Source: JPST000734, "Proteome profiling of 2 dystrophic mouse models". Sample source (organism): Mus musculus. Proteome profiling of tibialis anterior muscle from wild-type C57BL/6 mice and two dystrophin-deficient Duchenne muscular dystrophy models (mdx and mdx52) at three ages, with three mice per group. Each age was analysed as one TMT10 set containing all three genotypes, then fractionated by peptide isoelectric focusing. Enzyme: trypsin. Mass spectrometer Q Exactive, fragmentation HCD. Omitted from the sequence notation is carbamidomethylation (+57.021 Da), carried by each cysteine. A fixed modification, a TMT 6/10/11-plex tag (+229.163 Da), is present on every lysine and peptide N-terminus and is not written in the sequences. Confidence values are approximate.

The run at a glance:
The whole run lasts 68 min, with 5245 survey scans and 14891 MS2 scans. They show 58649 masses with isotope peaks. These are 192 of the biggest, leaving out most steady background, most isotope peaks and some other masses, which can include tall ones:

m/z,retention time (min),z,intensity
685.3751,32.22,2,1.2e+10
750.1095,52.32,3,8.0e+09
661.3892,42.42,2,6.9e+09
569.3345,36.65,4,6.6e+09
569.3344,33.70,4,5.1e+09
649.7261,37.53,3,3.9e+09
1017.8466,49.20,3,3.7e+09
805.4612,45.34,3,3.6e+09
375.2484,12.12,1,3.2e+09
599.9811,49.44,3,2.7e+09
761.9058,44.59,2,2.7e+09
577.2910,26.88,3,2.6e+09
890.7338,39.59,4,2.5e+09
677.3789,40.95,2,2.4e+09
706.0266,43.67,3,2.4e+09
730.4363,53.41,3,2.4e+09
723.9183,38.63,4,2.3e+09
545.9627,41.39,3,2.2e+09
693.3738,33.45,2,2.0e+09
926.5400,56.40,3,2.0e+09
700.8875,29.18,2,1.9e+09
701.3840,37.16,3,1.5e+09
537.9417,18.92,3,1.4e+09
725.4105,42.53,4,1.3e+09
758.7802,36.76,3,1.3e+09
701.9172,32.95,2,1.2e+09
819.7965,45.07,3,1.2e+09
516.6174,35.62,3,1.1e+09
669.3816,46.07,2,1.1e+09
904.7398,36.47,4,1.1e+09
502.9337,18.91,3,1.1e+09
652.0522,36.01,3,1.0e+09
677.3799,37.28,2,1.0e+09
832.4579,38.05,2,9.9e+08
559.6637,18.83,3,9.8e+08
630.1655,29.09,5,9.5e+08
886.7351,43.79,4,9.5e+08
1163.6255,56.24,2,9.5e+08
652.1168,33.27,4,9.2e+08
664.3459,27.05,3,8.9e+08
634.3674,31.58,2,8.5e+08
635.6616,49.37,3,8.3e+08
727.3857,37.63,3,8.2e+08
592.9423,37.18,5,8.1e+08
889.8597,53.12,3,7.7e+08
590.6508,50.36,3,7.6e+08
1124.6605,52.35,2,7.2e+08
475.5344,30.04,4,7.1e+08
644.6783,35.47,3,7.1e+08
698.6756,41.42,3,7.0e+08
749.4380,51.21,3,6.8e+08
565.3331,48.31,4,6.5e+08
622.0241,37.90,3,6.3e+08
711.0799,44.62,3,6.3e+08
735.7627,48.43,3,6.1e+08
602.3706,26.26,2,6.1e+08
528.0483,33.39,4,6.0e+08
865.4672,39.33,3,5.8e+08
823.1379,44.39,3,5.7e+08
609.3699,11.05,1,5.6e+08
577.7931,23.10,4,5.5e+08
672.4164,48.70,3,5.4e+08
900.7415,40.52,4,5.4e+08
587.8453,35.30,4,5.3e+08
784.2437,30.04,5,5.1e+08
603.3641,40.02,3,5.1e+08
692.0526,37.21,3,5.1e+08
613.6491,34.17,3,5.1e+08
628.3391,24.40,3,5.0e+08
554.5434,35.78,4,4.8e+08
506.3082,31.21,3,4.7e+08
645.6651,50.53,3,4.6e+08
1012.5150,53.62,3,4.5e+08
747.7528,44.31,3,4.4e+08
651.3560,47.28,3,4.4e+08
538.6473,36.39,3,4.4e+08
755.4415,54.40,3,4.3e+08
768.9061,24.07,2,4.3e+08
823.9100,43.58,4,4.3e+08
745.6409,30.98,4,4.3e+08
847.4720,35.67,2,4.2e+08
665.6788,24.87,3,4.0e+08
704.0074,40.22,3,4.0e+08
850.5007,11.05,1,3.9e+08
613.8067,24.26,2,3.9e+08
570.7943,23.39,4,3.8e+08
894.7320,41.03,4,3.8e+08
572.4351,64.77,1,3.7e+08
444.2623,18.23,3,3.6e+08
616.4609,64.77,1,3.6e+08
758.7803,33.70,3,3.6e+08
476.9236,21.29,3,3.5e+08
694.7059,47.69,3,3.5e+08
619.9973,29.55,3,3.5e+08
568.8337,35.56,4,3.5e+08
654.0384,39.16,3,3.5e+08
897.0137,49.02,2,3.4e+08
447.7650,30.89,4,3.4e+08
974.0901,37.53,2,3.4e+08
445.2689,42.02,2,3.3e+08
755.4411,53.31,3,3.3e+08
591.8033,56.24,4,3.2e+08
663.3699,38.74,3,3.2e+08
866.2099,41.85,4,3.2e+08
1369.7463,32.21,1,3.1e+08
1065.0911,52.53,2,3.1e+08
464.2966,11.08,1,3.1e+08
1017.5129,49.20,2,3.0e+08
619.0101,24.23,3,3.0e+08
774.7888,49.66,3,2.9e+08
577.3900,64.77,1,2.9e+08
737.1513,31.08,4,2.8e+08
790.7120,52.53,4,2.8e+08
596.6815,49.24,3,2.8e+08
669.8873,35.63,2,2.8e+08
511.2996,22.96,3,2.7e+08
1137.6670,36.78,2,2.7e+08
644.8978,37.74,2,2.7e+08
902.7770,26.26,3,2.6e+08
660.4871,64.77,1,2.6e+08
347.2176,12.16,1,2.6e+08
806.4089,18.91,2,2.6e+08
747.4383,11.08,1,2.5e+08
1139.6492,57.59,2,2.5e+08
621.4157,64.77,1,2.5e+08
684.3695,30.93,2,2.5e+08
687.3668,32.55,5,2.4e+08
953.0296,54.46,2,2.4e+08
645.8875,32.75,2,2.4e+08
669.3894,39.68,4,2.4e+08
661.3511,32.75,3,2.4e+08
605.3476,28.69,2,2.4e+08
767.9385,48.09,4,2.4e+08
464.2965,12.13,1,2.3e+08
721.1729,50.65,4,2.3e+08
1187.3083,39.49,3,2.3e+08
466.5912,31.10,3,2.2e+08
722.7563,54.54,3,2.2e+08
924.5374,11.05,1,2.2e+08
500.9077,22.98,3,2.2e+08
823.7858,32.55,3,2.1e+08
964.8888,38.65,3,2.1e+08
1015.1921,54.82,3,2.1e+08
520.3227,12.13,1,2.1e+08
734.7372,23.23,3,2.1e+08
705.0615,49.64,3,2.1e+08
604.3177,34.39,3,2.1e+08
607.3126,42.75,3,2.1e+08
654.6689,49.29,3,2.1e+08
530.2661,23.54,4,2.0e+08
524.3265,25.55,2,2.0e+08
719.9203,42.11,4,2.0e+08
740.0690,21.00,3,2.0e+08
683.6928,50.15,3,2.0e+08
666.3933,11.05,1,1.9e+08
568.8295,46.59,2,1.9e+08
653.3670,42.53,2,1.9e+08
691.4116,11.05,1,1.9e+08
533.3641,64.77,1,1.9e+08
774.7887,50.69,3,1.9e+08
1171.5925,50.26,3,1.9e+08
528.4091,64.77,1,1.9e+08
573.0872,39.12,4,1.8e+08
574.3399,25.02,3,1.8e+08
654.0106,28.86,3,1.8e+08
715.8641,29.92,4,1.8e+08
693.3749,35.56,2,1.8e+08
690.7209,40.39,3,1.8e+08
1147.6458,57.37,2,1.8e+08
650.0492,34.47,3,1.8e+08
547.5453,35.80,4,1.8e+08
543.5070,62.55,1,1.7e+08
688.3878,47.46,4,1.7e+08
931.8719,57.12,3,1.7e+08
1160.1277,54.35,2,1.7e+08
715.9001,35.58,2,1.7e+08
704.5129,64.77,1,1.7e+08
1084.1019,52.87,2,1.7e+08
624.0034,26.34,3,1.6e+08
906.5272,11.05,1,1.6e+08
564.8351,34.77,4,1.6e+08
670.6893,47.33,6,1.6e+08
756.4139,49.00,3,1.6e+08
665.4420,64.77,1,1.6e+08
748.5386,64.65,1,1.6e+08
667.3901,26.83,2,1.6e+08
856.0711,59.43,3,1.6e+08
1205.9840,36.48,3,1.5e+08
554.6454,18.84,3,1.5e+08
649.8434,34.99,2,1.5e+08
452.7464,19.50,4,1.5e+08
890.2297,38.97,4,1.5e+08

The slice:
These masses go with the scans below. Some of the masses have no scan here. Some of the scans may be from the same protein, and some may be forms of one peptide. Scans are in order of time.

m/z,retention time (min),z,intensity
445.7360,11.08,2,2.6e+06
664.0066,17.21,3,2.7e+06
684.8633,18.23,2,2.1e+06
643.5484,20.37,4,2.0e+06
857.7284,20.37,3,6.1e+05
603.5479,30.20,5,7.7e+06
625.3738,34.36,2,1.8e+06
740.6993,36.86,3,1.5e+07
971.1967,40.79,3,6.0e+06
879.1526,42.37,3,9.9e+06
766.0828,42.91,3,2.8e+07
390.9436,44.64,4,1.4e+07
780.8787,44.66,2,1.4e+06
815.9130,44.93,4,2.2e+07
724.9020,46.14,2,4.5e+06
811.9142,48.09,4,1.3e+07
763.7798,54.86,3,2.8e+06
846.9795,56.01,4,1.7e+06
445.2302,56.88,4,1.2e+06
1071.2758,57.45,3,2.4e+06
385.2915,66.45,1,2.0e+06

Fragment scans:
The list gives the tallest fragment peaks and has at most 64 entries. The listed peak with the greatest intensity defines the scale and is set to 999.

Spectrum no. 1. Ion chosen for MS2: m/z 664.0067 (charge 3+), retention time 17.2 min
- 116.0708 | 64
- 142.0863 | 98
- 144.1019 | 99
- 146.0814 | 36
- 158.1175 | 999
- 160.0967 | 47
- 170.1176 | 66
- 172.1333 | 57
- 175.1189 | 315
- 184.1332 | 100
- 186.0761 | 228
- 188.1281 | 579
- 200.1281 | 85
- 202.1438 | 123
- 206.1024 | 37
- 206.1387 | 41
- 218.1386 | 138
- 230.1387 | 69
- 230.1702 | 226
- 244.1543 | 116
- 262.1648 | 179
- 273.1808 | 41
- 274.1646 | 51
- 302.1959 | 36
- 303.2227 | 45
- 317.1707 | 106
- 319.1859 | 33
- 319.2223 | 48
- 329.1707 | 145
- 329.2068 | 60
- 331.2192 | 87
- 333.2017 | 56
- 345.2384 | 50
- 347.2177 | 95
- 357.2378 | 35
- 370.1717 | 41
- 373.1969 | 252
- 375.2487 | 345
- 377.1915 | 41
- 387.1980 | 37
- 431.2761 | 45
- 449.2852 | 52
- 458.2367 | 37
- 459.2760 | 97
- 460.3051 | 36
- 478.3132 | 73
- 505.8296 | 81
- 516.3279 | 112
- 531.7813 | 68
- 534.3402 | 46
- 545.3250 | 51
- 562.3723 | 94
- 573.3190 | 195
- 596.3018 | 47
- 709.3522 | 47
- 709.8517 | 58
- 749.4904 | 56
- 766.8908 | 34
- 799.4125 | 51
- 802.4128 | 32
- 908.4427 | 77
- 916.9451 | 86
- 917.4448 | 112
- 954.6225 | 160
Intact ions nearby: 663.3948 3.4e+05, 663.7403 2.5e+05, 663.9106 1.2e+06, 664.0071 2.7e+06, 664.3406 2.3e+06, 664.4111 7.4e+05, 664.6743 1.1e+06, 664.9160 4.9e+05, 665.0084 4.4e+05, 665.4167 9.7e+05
Match: TQNPEESCKAPDR
How sure: very strong, 99%
Source protein: Myosin XVIIIb (Myo18b, E9PV66)
Identified fragments:
y1: 175.1189
cleaved tag: 230.1702
a1: 303.2227
b1: 331.2192
y3-NH3: 370.1717
y3: 387.1980
a2: 431.2761
y4: 458.2367
b2: 459.2760
y7++: 531.7813
a3: 545.3250
b3: 573.3190
y8++: 596.3018
y10++: 709.3522
y10++ isotope: 709.8517
b9++: 766.8908
b5: 799.4125
b10++: 802.4128
b12++: 908.4427

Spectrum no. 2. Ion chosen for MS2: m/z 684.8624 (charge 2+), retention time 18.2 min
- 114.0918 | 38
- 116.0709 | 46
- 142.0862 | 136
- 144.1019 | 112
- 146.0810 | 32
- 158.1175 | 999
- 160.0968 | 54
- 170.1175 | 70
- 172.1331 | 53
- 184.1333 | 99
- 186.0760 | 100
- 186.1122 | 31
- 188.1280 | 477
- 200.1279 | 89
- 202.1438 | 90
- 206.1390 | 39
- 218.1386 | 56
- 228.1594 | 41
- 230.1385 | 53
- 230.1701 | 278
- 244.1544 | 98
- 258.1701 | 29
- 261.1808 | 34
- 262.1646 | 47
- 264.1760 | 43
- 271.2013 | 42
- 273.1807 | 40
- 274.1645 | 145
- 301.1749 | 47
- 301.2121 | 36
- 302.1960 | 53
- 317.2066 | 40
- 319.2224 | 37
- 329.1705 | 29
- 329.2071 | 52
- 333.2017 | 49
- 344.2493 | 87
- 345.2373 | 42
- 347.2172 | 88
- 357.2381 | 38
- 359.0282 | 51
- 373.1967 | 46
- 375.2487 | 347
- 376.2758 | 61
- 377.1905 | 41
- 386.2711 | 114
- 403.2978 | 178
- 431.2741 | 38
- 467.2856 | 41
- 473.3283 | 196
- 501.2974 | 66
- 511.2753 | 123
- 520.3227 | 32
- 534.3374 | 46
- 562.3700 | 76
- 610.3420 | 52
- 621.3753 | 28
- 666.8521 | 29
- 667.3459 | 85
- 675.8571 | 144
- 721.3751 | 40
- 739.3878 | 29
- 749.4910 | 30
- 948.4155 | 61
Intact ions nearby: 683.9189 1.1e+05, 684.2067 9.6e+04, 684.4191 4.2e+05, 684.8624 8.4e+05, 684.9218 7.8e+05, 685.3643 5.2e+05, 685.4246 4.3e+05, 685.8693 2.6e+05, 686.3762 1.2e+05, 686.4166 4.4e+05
Match: RDEEVPK with a calcium ion in place of two protons (+37.947 Da); the site is not settled
How sure: weak, 40%
Not ruled out: anything else - weak, 60%
Source protein: Titin (Ttn, A2ASS6), if the peptide is right
Identified fragments:
cleaved tag: 230.1701
y1: 376.2758
b1: 386.2711
y2: 473.3283
b2: 501.2974
parent-H2O++: 675.8571
y4-H2O: 721.3751
y4: 739.3878

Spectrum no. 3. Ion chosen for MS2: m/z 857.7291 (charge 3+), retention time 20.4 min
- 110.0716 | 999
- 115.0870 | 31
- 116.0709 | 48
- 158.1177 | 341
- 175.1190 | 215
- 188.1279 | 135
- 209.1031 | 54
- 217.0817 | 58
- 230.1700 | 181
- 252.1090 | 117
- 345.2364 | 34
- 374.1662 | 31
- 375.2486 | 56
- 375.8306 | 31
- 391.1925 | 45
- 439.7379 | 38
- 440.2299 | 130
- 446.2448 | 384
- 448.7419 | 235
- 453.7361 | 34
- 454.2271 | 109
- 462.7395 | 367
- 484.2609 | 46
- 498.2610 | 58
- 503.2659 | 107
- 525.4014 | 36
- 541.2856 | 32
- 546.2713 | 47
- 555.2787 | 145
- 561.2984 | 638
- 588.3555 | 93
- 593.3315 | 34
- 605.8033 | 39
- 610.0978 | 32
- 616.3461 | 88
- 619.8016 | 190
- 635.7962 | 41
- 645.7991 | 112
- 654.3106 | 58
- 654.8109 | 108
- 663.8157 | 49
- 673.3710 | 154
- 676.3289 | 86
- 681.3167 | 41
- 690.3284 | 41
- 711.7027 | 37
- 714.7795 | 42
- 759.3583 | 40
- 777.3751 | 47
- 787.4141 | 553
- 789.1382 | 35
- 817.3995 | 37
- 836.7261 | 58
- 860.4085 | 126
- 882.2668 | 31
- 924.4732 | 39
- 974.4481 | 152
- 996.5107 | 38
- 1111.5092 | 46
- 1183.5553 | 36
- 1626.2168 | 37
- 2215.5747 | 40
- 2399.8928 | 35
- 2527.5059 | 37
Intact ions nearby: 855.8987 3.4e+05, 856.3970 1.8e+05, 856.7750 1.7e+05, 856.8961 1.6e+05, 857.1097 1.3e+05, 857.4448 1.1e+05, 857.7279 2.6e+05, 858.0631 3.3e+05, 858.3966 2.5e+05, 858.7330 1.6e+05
Match: TN(+0.98)GLGNHANESAHNM(+15.99)TDGLSER
How sure: strong, 95%
Source protein: Palmdelphin (Palmd, Q9JHU2)
Identified fragments:
H immonium: 110.0716
y1: 175.1190
internal HA: 209.1031
internal ES: 217.0817
cleaved tag: 230.1700
internal NH: 252.1090
y3-NH3: 374.1662
y3: 391.1925
b2: 446.2448
b7-H2O++: 453.7361
b7-NH3++: 454.2271
b7++: 462.7395
b8++: 498.2610
b3: 503.2659
b9-H2O++: 546.2713
b9++: 555.2787
y5: 561.2984
a4: 588.3555
b4: 616.3461
b10++: 619.8016
b11-H2O++: 654.3106
b5: 673.3710
y6: 676.3289
b12-NH3++: 690.3284
y7-H2O: 759.3583
y7: 777.3751
b6: 787.4141
y8-CH4SO: 860.4085
b7: 924.4732
y9-CH4SO: 974.4481
y10-CH4SO: 1111.5092

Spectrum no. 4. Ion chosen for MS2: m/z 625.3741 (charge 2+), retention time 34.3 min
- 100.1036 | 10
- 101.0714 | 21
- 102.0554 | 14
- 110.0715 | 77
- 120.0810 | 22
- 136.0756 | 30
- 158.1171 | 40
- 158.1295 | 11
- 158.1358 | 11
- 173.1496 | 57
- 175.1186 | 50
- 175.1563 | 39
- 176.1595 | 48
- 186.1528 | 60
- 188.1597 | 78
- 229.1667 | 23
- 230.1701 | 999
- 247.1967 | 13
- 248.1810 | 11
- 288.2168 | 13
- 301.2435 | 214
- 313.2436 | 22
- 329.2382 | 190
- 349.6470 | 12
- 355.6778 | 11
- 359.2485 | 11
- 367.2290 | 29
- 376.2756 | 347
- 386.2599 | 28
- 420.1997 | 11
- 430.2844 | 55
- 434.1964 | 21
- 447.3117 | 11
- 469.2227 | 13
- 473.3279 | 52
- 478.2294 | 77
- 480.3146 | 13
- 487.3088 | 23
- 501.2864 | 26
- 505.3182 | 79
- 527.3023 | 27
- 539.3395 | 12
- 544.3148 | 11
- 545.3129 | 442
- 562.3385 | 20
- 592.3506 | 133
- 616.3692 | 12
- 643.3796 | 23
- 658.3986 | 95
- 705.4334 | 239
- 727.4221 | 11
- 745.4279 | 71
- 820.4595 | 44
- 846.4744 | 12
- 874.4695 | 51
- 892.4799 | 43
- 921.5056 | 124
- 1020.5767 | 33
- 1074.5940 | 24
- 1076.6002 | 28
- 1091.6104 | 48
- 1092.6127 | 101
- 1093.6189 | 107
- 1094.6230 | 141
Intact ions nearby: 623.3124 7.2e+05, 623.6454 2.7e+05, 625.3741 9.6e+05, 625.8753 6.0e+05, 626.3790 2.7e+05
Match: VTDLSEK
How sure: very strong, 99%
Source protein: Titin (Ttn, A2ASS6)
Identified fragments:
E immonium: 102.0554
cleaved tag: 230.1701
a1: 301.2435
b1: 329.2382
y1-NH3: 359.2485
y1: 376.2756
b2: 430.2844
y2-H2O: 487.3088
y2: 505.3182
b3-H2O: 527.3023
b3: 545.3129
y3: 592.3506
parent-H2O++: 616.3692
b4: 658.3986
y4: 705.4334
b5-H2O: 727.4221
b5: 745.4279
y5: 820.4595
a6: 846.4744
b6: 874.4695
y6: 921.5056

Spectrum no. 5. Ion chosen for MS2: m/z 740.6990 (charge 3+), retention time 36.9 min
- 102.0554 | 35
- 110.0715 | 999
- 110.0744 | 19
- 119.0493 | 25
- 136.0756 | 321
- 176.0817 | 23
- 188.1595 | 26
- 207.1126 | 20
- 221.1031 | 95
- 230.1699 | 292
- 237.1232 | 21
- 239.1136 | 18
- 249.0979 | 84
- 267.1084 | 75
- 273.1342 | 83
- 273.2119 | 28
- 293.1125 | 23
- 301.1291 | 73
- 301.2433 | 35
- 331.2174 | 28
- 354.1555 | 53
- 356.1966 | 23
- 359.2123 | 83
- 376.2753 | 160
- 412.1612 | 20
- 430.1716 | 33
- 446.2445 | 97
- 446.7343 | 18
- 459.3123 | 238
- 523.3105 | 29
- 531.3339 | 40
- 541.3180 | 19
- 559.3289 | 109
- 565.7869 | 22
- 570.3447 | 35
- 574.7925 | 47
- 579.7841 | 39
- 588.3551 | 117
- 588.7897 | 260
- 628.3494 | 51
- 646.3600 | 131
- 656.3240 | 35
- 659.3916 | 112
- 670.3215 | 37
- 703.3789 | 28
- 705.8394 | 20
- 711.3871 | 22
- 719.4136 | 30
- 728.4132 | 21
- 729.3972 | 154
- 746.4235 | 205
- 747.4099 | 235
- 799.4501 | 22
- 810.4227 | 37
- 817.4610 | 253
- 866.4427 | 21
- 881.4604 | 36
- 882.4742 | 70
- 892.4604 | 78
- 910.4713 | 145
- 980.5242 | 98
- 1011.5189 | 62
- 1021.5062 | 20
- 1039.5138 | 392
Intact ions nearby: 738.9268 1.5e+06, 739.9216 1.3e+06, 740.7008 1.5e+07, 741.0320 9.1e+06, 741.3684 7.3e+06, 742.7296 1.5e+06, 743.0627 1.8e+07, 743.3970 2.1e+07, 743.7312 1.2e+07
Match: ESLSTYEHYASAEM(+15.99)K
How sure: very strong, 99%
Source protein: Titin (Ttn, A2ASS6)
Identified fragments:
E immonium: 102.0554
H immonium: 110.0715
Y immonium: 136.0756
cleaved tag: 230.1699
internal EH-CO: 239.1136
internal EH-H2O: 249.0979
internal EH: 267.1084
internal HY-CO: 273.1342
internal YE: 293.1125
internal HY: 301.1291
a1: 331.2174
b1: 359.2123
y1: 376.2753
internal YEH-H2O: 412.1612
internal YEH: 430.1716
b2: 446.2445
y2-CH4SO: 459.3123
y2: 523.3105
a3: 531.3339
b3-H2O: 541.3180
b3: 559.3289
b8-H2O++: 579.7841
y3-CH4SO: 588.3551
b8++: 588.7897
b4-H2O: 628.3494
b4: 646.3600
y4-CH4SO: 659.3916
b9++: 670.3215
b10++: 705.8394
a5: 719.4136
b5-H2O: 729.3972
y5-CH4SO: 746.4235
b5: 747.4099
y5: 810.4227
y6-CH4SO: 817.4610
y6: 881.4604
a6: 882.4742
b6-H2O: 892.4604
b6: 910.4713
y7-CH4SO: 980.5242
a7: 1011.5189
b7-H2O: 1021.5062
b7: 1039.5138

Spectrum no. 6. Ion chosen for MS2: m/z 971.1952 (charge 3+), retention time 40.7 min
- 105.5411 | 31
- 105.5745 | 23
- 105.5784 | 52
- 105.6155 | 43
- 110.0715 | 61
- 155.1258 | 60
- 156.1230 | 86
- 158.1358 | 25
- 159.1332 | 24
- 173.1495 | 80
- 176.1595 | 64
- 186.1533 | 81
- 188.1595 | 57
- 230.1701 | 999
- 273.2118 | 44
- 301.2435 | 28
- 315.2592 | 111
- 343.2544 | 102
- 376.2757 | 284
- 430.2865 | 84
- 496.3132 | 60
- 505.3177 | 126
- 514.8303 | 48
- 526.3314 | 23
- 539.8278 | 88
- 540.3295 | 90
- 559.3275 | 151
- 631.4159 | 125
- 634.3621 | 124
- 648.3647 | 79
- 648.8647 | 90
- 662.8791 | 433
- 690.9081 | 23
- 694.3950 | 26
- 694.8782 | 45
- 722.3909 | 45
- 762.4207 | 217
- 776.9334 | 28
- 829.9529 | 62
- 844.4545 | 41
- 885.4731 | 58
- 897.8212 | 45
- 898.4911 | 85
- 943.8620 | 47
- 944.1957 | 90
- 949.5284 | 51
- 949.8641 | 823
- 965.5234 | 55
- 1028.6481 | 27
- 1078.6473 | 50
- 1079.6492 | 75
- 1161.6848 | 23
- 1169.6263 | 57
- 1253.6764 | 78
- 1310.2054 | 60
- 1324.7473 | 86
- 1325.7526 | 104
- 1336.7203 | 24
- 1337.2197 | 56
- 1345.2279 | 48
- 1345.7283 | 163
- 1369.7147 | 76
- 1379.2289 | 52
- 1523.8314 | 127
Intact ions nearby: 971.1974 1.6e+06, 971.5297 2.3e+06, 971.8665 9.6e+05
Match: LSEYKSELDYM(+15.99)SKEEK
How sure: very strong, 99%
Source protein: Titin (Ttn, A2ASS6)
Identified fragments:
cleaved tag: 230.1701
a1: 315.2592
b1: 343.2544
y1: 376.2757
b2: 430.2865
y4++: 496.3132
y2: 505.3177
y5++: 539.8278
b5++: 540.3295
b3: 559.3275
y3: 634.3621
b7++: 648.3647
b7++ isotope: 648.8647
y7-CH4SO++: 662.8791
a4: 694.3950
y7++: 694.8782
b4: 722.3909
b9++: 762.4207
parent-CH4SO+++: 949.8641
parent-NH3+++: 965.5234
y5: 1078.6473
b5: 1079.6492
y6-CH4SO: 1161.6848
y7-CH4SO: 1324.7473
y7-CH4SO isotope: 1325.7526
b9: 1523.8314

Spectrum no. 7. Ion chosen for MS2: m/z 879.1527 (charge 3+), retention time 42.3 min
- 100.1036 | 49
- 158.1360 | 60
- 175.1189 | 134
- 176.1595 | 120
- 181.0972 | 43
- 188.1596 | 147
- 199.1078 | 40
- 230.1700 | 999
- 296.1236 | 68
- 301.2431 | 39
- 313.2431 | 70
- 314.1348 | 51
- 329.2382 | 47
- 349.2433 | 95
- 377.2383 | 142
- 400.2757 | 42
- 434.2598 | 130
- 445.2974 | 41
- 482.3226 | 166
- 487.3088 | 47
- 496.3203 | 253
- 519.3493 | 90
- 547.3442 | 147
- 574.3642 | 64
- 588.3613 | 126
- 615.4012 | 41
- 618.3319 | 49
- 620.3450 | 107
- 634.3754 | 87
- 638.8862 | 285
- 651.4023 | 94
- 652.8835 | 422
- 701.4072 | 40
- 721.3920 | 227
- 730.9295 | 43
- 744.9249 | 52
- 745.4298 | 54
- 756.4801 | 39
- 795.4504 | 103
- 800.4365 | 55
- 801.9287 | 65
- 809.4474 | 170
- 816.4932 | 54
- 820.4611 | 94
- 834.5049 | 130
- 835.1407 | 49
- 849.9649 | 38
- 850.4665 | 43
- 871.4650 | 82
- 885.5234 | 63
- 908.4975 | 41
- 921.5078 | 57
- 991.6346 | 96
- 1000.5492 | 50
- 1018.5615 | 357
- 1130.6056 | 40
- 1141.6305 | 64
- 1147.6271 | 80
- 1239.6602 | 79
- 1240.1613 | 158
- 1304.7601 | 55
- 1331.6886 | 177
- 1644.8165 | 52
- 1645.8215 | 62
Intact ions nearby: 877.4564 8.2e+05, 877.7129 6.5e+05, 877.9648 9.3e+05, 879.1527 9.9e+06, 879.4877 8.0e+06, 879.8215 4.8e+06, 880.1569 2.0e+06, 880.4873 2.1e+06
Match: FGLSKPSEPSEPTVTKED
How sure: very strong, 99%
Source protein: Titin (Ttn, A2ASS6)
Identified fragments:
internal PT-H2O: 181.0972
internal PT: 199.1078
cleaved tag: 230.1700
internal PSE-H2O: 296.1236
internal PSE: 314.1348
a1: 349.2433
b1: 377.2383
b2: 434.2598
internal SK: 445.2974
internal KE: 487.3088
b5++: 496.3203
a3: 519.3493
b3: 547.3442
b7++: 588.3613
internal GLSK: 615.4012
y3: 620.3450
b4: 634.3754
b8++: 652.8835
b9++: 701.4072
y4: 721.3920
b10++: 744.9249
b10++ isotope: 745.4298
internal PTVTK: 756.4801
b11-H2O++: 800.4365
b11++: 809.4474
y5: 820.4611
internal PTVTKE: 885.5234
b13++: 908.4975
y6: 921.5078
b5: 991.6346
y7-H2O: 1000.5492
y7: 1018.5615
b8: 1304.7601
y10: 1331.6886
y13: 1644.8165
y13 isotope: 1645.8215

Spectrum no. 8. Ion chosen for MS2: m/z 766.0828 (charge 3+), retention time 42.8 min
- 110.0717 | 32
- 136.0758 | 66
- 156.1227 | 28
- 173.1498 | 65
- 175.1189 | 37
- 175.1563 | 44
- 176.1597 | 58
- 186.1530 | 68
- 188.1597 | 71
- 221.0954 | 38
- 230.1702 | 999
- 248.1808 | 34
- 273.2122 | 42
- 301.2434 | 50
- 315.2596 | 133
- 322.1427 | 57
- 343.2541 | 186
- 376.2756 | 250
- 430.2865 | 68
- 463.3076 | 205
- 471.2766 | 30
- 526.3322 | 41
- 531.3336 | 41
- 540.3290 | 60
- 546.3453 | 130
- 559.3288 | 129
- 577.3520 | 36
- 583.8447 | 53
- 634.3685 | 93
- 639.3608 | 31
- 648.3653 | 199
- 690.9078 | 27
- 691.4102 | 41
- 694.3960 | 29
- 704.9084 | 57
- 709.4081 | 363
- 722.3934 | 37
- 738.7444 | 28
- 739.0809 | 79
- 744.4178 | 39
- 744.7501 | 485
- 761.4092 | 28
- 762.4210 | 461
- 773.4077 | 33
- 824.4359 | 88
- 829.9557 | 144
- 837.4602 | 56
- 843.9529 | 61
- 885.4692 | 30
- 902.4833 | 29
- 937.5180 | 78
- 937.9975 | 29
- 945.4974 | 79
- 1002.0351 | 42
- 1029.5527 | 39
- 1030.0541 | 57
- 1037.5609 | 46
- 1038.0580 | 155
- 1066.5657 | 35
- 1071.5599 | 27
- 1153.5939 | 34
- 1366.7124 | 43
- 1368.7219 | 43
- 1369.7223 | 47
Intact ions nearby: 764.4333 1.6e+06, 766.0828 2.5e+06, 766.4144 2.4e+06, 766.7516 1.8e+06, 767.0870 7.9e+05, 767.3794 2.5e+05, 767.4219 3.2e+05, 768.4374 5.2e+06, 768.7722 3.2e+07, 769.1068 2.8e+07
Against scan 6, the neutral mass is about 615.34 Da lighter. Recurring here: scan 6's b1, b2, b3, b4, b5++, b7++, b9++ and y1. Shifted by that mass: that scan's y5 to 463.3076 (y2 here).
Match: LSEYKSELDYM(+15.99)SK
How sure: very strong, 99%
Source protein: Titin (Ttn, A2ASS6)
Identified fragments:
Y immonium: 136.0758
cleaved tag: 230.1702
a1: 315.2596
b1: 343.2541
y1: 376.2756
b2: 430.2865
y2: 463.3076
a3: 531.3336
b5++: 540.3290
y3-CH4SO: 546.3453
b3: 559.3288
b6++: 583.8447
b7-H2O++: 639.3608
b7++: 648.3653
a4: 694.3960
b8++: 704.9084
y4-CH4SO: 709.4081
b4: 722.3934
parent-CH4SO+++: 744.7501
b9++: 762.4210
y4: 773.4077
y5-CH4SO: 824.4359
b10++: 843.9529
y6-CH4SO: 937.5180
y7-CH4SO: 1066.5657
y8-CH4SO: 1153.5939

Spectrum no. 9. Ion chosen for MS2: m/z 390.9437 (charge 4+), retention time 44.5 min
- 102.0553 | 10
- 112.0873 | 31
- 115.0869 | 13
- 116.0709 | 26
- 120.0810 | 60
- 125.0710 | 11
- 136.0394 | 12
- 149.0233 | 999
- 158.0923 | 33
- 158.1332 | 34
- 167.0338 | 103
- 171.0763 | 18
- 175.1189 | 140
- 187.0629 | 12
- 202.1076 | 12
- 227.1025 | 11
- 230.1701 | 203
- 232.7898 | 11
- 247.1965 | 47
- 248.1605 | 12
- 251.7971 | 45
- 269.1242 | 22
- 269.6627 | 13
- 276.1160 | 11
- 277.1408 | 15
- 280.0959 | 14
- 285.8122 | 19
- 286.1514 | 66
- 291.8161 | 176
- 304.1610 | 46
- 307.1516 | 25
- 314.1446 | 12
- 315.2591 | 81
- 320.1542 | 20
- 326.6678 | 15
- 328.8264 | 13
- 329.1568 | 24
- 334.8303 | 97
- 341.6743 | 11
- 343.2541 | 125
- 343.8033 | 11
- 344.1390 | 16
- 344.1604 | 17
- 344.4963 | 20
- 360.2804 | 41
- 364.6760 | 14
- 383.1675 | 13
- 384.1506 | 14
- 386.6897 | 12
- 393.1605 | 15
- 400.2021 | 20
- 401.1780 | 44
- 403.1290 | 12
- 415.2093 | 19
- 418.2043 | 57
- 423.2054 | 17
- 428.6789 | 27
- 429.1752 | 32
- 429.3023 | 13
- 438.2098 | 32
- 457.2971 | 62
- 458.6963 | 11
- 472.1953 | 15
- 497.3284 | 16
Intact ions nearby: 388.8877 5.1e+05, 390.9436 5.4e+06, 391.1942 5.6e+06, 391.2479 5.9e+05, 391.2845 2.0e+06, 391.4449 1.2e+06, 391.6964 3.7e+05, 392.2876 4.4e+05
Match: INTSAFELNER with a calcium ion in place of two protons (+37.947 Da); the site is not settled
How sure: strong, 90%
Source protein: Titin (Ttn, A2ASS6)
Identified fragments:
E immonium: 102.0553
R-NH3 immonium: 112.0873
F immonium: 120.0810
y1-NH3: 158.0923
y1: 175.1189
cleaved tag: 230.1701
y2-H2O: 286.1514
y2: 304.1610
a1: 315.2591
b1: 343.2541
parent-NH3++++: 386.6897
y3-NH3: 401.1780
y3: 418.2043
a2: 429.3023
b2: 457.2971
y7++: 458.6963

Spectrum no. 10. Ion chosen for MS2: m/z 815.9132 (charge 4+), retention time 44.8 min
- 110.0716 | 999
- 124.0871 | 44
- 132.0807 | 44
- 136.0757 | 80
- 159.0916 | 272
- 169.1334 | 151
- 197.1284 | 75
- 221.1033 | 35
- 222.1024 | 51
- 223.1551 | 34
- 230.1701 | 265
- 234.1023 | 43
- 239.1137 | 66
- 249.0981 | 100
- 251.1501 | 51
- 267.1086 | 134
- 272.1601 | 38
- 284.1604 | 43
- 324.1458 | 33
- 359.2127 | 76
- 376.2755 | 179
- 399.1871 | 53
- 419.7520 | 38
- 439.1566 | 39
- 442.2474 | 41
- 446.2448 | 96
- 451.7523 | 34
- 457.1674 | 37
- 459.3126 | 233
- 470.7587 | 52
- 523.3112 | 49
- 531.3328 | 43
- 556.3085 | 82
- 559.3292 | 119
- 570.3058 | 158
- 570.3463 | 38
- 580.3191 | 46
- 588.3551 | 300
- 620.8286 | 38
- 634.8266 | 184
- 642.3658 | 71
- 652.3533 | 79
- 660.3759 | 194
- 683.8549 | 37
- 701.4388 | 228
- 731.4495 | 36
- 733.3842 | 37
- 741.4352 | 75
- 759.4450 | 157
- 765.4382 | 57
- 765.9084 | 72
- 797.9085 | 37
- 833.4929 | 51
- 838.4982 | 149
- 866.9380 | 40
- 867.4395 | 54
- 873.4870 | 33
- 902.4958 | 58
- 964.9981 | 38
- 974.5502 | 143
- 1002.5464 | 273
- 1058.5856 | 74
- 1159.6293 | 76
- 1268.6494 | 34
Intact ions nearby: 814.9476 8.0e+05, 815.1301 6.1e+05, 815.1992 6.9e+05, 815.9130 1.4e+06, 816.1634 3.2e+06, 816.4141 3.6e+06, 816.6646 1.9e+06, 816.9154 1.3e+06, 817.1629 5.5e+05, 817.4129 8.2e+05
Match: ESITVGWHEPVSN(+0.98)GGSAVTGYHLEM(+15.99)K
How sure: moderate, 80%
Not ruled out: anything else - very weak, 20%
Source protein: Titin (Ttn, A2ASS6), if the peptide is right
Identified fragments:
H immonium: 110.0716
Y immonium: 136.0757
W immonium: 159.0916
internal PV-CO: 169.1334
internal PV: 197.1284
internal HL-CO: 223.1551
cleaved tag: 230.1701
internal HE-CO: 239.1137
internal HE-H2O: 249.0981
internal HL: 251.1501
internal HE: 267.1086
internal AVT: 272.1601
internal PVS: 284.1604
internal WH: 324.1458
b1: 359.2127
y1: 376.2755
internal PVSN(+0.98): 399.1871
y5-CH4SO++: 419.7520
b2: 446.2448
y5++: 451.7523
y2-CH4SO: 459.3126
y2: 523.3112
a3: 531.3328
b3: 559.3292
b8++: 570.3058
y3-CH4SO: 588.3551
b9++: 634.8266
b4-H2O: 642.3658
y3: 652.3533
b4: 660.3759
y4-CH4SO: 701.4388
a5: 731.4495
b5-H2O: 741.4352
b5: 759.4450
y4: 765.4382
y13-CH4SO++: 765.9084
y13++: 797.9085
y5-CH4SO: 838.4982
y5: 902.4958
a7: 974.5502
b7: 1002.5464
y7-CH4SO: 1058.5856
y8-CH4SO: 1159.6293
b9: 1268.6494

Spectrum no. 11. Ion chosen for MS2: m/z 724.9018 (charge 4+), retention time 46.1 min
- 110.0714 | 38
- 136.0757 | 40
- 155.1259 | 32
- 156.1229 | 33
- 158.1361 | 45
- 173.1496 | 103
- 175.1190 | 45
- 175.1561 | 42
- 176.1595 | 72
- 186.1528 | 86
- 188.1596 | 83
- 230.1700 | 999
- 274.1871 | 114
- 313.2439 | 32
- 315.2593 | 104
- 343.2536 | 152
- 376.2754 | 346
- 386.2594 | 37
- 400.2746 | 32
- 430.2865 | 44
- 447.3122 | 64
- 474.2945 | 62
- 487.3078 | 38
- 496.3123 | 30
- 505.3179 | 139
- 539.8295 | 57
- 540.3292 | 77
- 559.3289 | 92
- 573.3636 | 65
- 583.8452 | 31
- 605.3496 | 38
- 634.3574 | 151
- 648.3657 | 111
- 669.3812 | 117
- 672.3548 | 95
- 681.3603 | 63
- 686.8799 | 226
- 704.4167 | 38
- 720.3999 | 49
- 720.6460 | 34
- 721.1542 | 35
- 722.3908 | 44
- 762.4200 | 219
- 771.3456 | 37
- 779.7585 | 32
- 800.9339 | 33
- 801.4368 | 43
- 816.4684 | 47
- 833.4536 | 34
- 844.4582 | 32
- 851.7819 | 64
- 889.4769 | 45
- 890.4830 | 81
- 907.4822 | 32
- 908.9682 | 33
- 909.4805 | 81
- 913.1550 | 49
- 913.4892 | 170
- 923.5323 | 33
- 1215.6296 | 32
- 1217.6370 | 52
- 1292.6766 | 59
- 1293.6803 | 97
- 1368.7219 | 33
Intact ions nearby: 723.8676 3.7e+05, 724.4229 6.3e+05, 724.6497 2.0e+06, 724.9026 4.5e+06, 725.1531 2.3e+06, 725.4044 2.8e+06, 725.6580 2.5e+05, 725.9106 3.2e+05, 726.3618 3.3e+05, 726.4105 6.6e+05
Match: LSEYKSELDYMSKEEK isolated at M+1
How sure: very strong, 99%
Source protein: Titin (Ttn, A2ASS6)
Identified fragments:
Y immonium: 136.0757
cleaved tag: 230.1700
a1: 315.2593
b1: 343.2536
y1: 376.2754
b2: 430.2865
y2-H2O: 487.3078
y4++: 496.3123
y2: 505.3179
y5++: 539.8295
b5++: 540.3292
b3: 559.3289
b6++: 583.8452
y6++: 605.3496
y3: 634.3574
b7++: 648.3657
y7++: 686.8799
parent-NH3++++: 720.3999
parent-NH3++++ isotope: 720.6460
b4: 722.3908
b9++: 762.4200
y13+++: 779.7585
y9++: 800.9339
y9++ isotope: 801.4368
y15+++: 851.7819
y11++: 908.9682
b11++: 909.4805

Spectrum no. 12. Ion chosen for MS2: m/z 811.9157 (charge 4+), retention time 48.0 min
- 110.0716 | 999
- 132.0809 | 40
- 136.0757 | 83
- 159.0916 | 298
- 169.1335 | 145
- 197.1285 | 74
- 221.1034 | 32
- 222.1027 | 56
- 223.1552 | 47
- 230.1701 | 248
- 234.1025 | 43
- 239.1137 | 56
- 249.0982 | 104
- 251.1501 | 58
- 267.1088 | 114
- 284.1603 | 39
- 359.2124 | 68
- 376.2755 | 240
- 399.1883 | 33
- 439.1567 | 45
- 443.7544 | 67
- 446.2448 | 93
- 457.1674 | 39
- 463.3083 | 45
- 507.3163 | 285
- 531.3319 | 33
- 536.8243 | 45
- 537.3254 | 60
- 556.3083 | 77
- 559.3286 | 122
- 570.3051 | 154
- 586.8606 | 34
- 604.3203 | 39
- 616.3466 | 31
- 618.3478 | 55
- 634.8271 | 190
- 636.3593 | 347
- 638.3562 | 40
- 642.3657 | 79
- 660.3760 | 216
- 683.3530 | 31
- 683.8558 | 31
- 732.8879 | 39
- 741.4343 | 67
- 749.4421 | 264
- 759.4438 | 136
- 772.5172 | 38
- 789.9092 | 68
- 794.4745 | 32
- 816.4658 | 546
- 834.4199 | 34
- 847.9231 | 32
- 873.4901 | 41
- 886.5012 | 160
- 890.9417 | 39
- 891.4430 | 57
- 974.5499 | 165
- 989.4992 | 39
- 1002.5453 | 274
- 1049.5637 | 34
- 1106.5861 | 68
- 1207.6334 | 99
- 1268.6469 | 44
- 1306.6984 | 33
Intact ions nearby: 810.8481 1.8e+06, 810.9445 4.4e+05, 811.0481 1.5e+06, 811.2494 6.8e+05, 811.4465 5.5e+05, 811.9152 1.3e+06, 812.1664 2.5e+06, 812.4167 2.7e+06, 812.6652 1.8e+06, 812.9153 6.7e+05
Match: ESITVGWHEPVSN(+0.98)GGSAVTGYHLEMK
How sure: strong, 95%
Source protein: Titin (Ttn, A2ASS6)
Identified fragments:
H immonium: 110.0716
Y immonium: 136.0757
W immonium: 159.0916
internal PV-CO: 169.1335
internal PV: 197.1285
internal HL-CO: 223.1552
cleaved tag: 230.1701
internal HE-CO: 239.1137
internal HE-H2O: 249.0982
internal HL: 251.1501
internal HE: 267.1088
internal PVS: 284.1603
b1: 359.2124
y1: 376.2755
internal PVSN(+0.98): 399.1883
y5++: 443.7544
b2: 446.2448
y2: 507.3163
a3: 531.3319
b3: 559.3286
b8++: 570.3051
y8++: 604.3203
y3-H2O: 618.3478
b9++: 634.8271
y3: 636.3593
b4-H2O: 642.3657
b4: 660.3760
b10++: 683.3530
b10++ isotope: 683.8558
b11++: 732.8879
b5-H2O: 741.4343
y4: 749.4421
b5: 759.4438
y13++: 789.9092
b6: 816.4658
y5: 886.5012
b15++: 890.9417
b15++ isotope: 891.4430
a7: 974.5499
b7: 1002.5453
y6: 1049.5637
y7: 1106.5861
y8: 1207.6334
b9: 1268.6469
y9: 1306.6984

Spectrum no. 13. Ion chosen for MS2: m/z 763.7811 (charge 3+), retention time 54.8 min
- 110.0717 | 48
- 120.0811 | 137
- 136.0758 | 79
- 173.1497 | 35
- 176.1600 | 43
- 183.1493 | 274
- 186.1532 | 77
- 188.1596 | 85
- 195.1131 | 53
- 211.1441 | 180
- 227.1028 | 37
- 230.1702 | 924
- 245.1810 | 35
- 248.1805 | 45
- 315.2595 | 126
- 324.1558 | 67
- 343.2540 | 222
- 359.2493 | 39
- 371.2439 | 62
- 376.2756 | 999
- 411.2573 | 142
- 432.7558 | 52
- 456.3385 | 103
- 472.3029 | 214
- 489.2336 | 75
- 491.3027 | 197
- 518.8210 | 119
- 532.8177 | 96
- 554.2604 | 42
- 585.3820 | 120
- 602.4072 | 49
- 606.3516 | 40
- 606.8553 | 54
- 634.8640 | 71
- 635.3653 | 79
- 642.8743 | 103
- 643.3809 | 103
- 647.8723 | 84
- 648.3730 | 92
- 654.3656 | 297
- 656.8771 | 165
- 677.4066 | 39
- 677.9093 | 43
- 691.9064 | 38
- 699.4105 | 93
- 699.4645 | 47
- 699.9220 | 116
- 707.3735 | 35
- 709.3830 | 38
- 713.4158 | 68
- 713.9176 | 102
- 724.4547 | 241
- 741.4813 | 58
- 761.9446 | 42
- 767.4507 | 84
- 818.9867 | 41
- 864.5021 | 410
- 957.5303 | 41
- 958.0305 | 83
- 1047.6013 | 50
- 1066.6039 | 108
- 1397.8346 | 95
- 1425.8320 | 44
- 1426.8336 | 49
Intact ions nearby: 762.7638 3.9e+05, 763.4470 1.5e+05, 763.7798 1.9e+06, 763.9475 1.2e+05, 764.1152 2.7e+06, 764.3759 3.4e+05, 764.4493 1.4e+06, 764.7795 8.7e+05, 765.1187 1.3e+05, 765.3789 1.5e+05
Match: LLERPPEFTLPLYN(+0.98)K
How sure: very strong, 99%
Source protein: Titin (Ttn, A2ASS6)
Identified fragments:
F immonium: 120.0811
Y immonium: 136.0758
internal LP-CO: 183.1493
internal PP: 195.1131
internal LP: 211.1441
internal PE: 227.1028
cleaved tag: 230.1702
a1: 315.2595
internal PPE: 324.1558
b1: 343.2540
y1-NH3: 359.2493
b4++: 371.2439
y1: 376.2756
b5-NH3++: 411.2573
y5++: 432.7558
b2: 456.3385
internal PLYN(+0.98): 489.2336
y2: 491.3027
b7++: 532.8177
b3: 585.3820
b8++: 606.3516
b8++ isotope: 606.8553
b9-H2O++: 647.8723
b9-H2O++ isotope: 648.3730
y3: 654.3656
b9++: 656.8771
b10++: 713.4158
b10++ isotope: 713.9176
b4-NH3: 724.4547
b4: 741.4813
b11++: 761.9446
y4: 767.4507
y5: 864.5021
b14++: 957.5303
b14++ isotope: 958.0305
b7-NH3: 1047.6013
a10: 1397.8346
b10: 1425.8320
b10 isotope: 1426.8336

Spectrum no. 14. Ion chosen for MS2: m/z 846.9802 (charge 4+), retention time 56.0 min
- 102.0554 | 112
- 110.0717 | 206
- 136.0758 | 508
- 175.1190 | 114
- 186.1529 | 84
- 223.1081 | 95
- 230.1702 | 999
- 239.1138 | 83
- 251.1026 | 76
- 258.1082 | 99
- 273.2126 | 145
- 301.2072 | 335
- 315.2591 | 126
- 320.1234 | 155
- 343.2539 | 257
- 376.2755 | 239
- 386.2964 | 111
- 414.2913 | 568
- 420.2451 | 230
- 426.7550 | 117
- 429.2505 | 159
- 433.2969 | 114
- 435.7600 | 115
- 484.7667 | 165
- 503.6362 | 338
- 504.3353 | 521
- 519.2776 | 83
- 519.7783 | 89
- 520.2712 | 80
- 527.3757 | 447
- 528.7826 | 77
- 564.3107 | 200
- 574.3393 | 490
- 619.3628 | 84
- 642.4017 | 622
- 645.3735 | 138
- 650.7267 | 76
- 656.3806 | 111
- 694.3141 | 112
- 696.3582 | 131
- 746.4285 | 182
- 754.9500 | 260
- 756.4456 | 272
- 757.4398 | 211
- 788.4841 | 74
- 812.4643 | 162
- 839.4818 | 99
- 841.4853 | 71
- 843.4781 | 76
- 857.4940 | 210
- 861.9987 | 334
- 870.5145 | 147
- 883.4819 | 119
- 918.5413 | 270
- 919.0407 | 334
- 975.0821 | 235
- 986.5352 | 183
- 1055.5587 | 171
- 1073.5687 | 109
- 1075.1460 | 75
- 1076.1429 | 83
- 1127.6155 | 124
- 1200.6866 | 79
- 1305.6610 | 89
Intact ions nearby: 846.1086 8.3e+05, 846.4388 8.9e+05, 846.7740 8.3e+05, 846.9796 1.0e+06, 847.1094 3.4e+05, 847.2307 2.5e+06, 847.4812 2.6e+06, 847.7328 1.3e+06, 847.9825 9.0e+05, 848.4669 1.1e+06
Match: AIIDNTESYSLLIVDKVNRYDAGK
How sure: very strong, 99%
Source protein: Titin (Ttn, A2ASS6)
Identified fragments:
E immonium: 102.0554
Y immonium: 136.0758
internal SY-CO: 223.1081
cleaved tag: 230.1702
internal SY: 251.1026
a1: 273.2126
b1: 301.2072
y1: 376.2755
a2: 386.2964
b2: 414.2913
y2: 433.2969
y9+++: 503.6362
y3: 504.3353
b3: 527.3757
y4: 619.3628
b4: 642.4017
y9++: 754.9500
b5: 756.4456
y10++: 812.4643
b6-H2O: 839.4818
y18+++: 843.4781
b6: 857.4940
y11++: 861.9987
y12++: 918.5413
y12++ isotope: 919.0407
y13++: 975.0821
b7: 986.5352
b8-H2O: 1055.5587
b8: 1073.5687
y15++: 1075.1460
b10-H2O: 1305.6610

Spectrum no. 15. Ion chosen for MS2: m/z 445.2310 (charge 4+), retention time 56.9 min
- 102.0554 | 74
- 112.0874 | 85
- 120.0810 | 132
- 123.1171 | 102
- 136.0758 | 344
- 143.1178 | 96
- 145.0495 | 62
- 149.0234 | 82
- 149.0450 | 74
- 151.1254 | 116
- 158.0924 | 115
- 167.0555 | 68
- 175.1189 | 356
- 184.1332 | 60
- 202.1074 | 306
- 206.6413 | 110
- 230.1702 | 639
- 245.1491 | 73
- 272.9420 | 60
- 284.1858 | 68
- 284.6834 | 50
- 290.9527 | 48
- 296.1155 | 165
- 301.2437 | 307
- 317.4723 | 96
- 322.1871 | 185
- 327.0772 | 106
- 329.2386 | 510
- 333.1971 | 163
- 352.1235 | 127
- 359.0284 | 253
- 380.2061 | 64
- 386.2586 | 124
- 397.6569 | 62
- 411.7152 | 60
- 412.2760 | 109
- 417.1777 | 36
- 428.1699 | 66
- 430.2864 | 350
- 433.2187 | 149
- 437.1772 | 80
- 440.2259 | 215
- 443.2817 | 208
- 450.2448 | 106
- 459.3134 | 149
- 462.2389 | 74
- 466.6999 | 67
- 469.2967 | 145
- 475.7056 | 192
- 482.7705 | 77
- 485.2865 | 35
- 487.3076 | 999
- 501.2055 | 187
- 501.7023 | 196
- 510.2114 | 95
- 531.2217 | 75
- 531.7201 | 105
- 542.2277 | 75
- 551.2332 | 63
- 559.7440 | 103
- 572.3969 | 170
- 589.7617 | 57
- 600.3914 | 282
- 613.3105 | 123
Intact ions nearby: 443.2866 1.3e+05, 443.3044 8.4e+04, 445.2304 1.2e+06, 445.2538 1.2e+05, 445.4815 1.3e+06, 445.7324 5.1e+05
Match: VTGLVEGLEYQFR with a calcium ion in place of two protons (+37.947 Da) (unlocalised)
How sure: strong, 90%
Source protein: Titin (Ttn, A2ASS6)
Identified fragments:
E immonium: 102.0554
R-NH3 immonium: 112.0874
F immonium: 120.0810
Y immonium: 136.0758
y1-NH3: 158.0924
y1: 175.1189
cleaved tag: 230.1702
a1: 301.2437
y2: 322.1871
b1: 329.2386
b2-H2O: 412.2760
b2: 430.2864
y3-NH3: 433.2187
y3: 450.2448
a3: 459.3134
b3-H2O: 469.2967
b3: 487.3076
y8-H2O++: 531.2217
a4: 572.3969
y9++: 589.7617
b4: 600.3914
y4: 613.3105

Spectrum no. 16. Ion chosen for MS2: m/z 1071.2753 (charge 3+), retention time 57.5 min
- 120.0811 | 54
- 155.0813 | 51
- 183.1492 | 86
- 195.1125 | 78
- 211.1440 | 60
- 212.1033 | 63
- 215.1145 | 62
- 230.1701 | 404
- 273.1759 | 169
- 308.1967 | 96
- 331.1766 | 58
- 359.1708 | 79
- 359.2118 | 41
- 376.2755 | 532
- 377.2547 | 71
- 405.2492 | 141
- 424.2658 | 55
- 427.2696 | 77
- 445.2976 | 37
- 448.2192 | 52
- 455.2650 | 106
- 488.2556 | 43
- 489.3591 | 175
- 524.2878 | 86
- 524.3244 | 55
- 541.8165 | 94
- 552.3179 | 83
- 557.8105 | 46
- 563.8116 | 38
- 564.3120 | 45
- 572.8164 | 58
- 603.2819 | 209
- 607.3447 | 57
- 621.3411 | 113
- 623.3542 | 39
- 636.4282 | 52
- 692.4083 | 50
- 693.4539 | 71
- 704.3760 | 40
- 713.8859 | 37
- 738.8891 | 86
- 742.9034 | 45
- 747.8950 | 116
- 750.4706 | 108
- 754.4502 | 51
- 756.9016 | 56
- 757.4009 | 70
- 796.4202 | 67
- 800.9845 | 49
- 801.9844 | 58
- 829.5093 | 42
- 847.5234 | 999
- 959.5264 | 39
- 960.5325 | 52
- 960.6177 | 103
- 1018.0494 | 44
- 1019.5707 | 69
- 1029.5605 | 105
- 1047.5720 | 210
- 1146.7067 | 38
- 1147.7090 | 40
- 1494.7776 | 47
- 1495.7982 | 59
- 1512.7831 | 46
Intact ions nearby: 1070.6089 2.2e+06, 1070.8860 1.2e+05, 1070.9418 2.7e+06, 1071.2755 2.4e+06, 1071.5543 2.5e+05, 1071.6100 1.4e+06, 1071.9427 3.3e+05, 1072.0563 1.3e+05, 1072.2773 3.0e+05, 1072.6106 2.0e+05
Match: EEDKSPPPSSPPPLFSVIPGGFIK isolated at M+2
How sure: very strong, 99%
Source protein: Myosin XVIIIb (Myo18b, E9PV66)
Identified fragments:
F immonium: 120.0811
internal PG: 155.0813
internal PL-CO: 183.1492
internal PP: 195.1125
internal PL: 211.1440
internal PGG: 212.1033
cleaved tag: 230.1701
internal PPL: 308.1967
internal PGGF: 359.1708
b1: 359.2118
y1: 376.2755
internal PPPL: 405.2492
y6++: 424.2658
internal KS: 445.2976
internal PPLF: 455.2650
b2: 488.2556
y2: 489.3591
b5++: 524.2878
internal PPPLF: 552.3179
b6-H2O++: 563.8116
b6-H2O++ isotope: 564.3120
b6++: 572.8164
b3: 603.2819
b7++: 621.3411
y3: 636.4282
y4: 693.4539
b9-H2O++: 704.3760
b10-H2O++: 747.8950
y5: 750.4706
b10++: 756.9016
b10++ isotope: 757.4009
b11-H2O++: 796.4202
y13++: 800.9845
y6: 847.5234
b4: 960.5325
a5: 1019.5707
b5-H2O: 1029.5605
b5: 1047.5720
y9: 1146.7067
y9 isotope: 1147.7090
b10-H2O: 1494.7776
b10: 1512.7831

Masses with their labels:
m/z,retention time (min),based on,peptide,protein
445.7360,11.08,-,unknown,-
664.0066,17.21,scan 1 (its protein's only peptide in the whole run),TQNPEESCKAPDR,Myo18b (rests on one peptide)
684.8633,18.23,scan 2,"RDEEVPK, carrying a calcium ion in place of two protons (+37.947 Da) at an undetermined site (only a guess)","Ttn, if the peptide is right"
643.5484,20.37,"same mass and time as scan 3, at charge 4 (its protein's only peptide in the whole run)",TN(+0.98)GLGNHANESAHNM(+15.99)TDGLSER,Palmd (rests on one peptide)
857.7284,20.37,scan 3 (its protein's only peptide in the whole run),TN(+0.98)GLGNHANESAHNM(+15.99)TDGLSER,Palmd (rests on one peptide)
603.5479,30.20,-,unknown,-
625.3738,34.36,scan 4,VTDLSEK,Ttn
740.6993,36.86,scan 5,ESLSTYEHYASAEM(+15.99)K,Ttn
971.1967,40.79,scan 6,LSEYKSELDYM(+15.99)SKEEK,Ttn
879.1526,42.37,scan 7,FGLSKPSEPSEPTVTKED,Ttn
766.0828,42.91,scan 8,LSEYKSELDYM(+15.99)SK,Ttn
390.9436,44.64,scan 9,INTSAFELNER + a calcium ion in place of two protons (+37.947 Da) (site open),Ttn
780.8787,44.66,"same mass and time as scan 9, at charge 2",INTSAFELNER + a calcium ion in place of two protons (+37.947 Da) (site open),Ttn
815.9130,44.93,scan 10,ESITVGWHEPVSN(+0.98)GGSAVTGYHLEM(+15.99)K (uncertain),"Ttn, if the peptide is right"
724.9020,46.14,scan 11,LSEYKSELDYMSKEEK isolated at M+1,Ttn
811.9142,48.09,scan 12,ESITVGWHEPVSN(+0.98)GGSAVTGYHLEMK,Ttn
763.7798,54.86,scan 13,LLERPPEFTLPLYN(+0.98)K,Ttn
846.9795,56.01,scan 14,AIIDNTESYSLLIVDKVNRYDAGK,Ttn
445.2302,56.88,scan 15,VTGLVEGLEYQFR + a calcium ion in place of two protons (+37.947 Da) (site open),Ttn
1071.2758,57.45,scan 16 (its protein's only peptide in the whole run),EEDKSPPPSSPPPLFSVIPGGFIK isolated at M+2,Myo18b (rests on one peptide)
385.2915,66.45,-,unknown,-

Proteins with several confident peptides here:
- Scans 1 and 16: 2 peptides of Myosin XVIIIb (Myo18b, E9PV66). These scans cover residues 16-39 and 449-461 of its 2605 residues.
- Scans 4, 5, 6, 7, 8, 9, 11, 12, 13, 14 and 15: 10 peptides of Titin (Ttn, A2ASS6). These scans cover residues 28473-28498, 29215-29221, 30691-30703, 31280-31303, 32989-33006, 33125-33135, 33473-33487, 34004-34019 and 34312-34326 of its 35213 residues. Scans 2 and 10 may belong here too.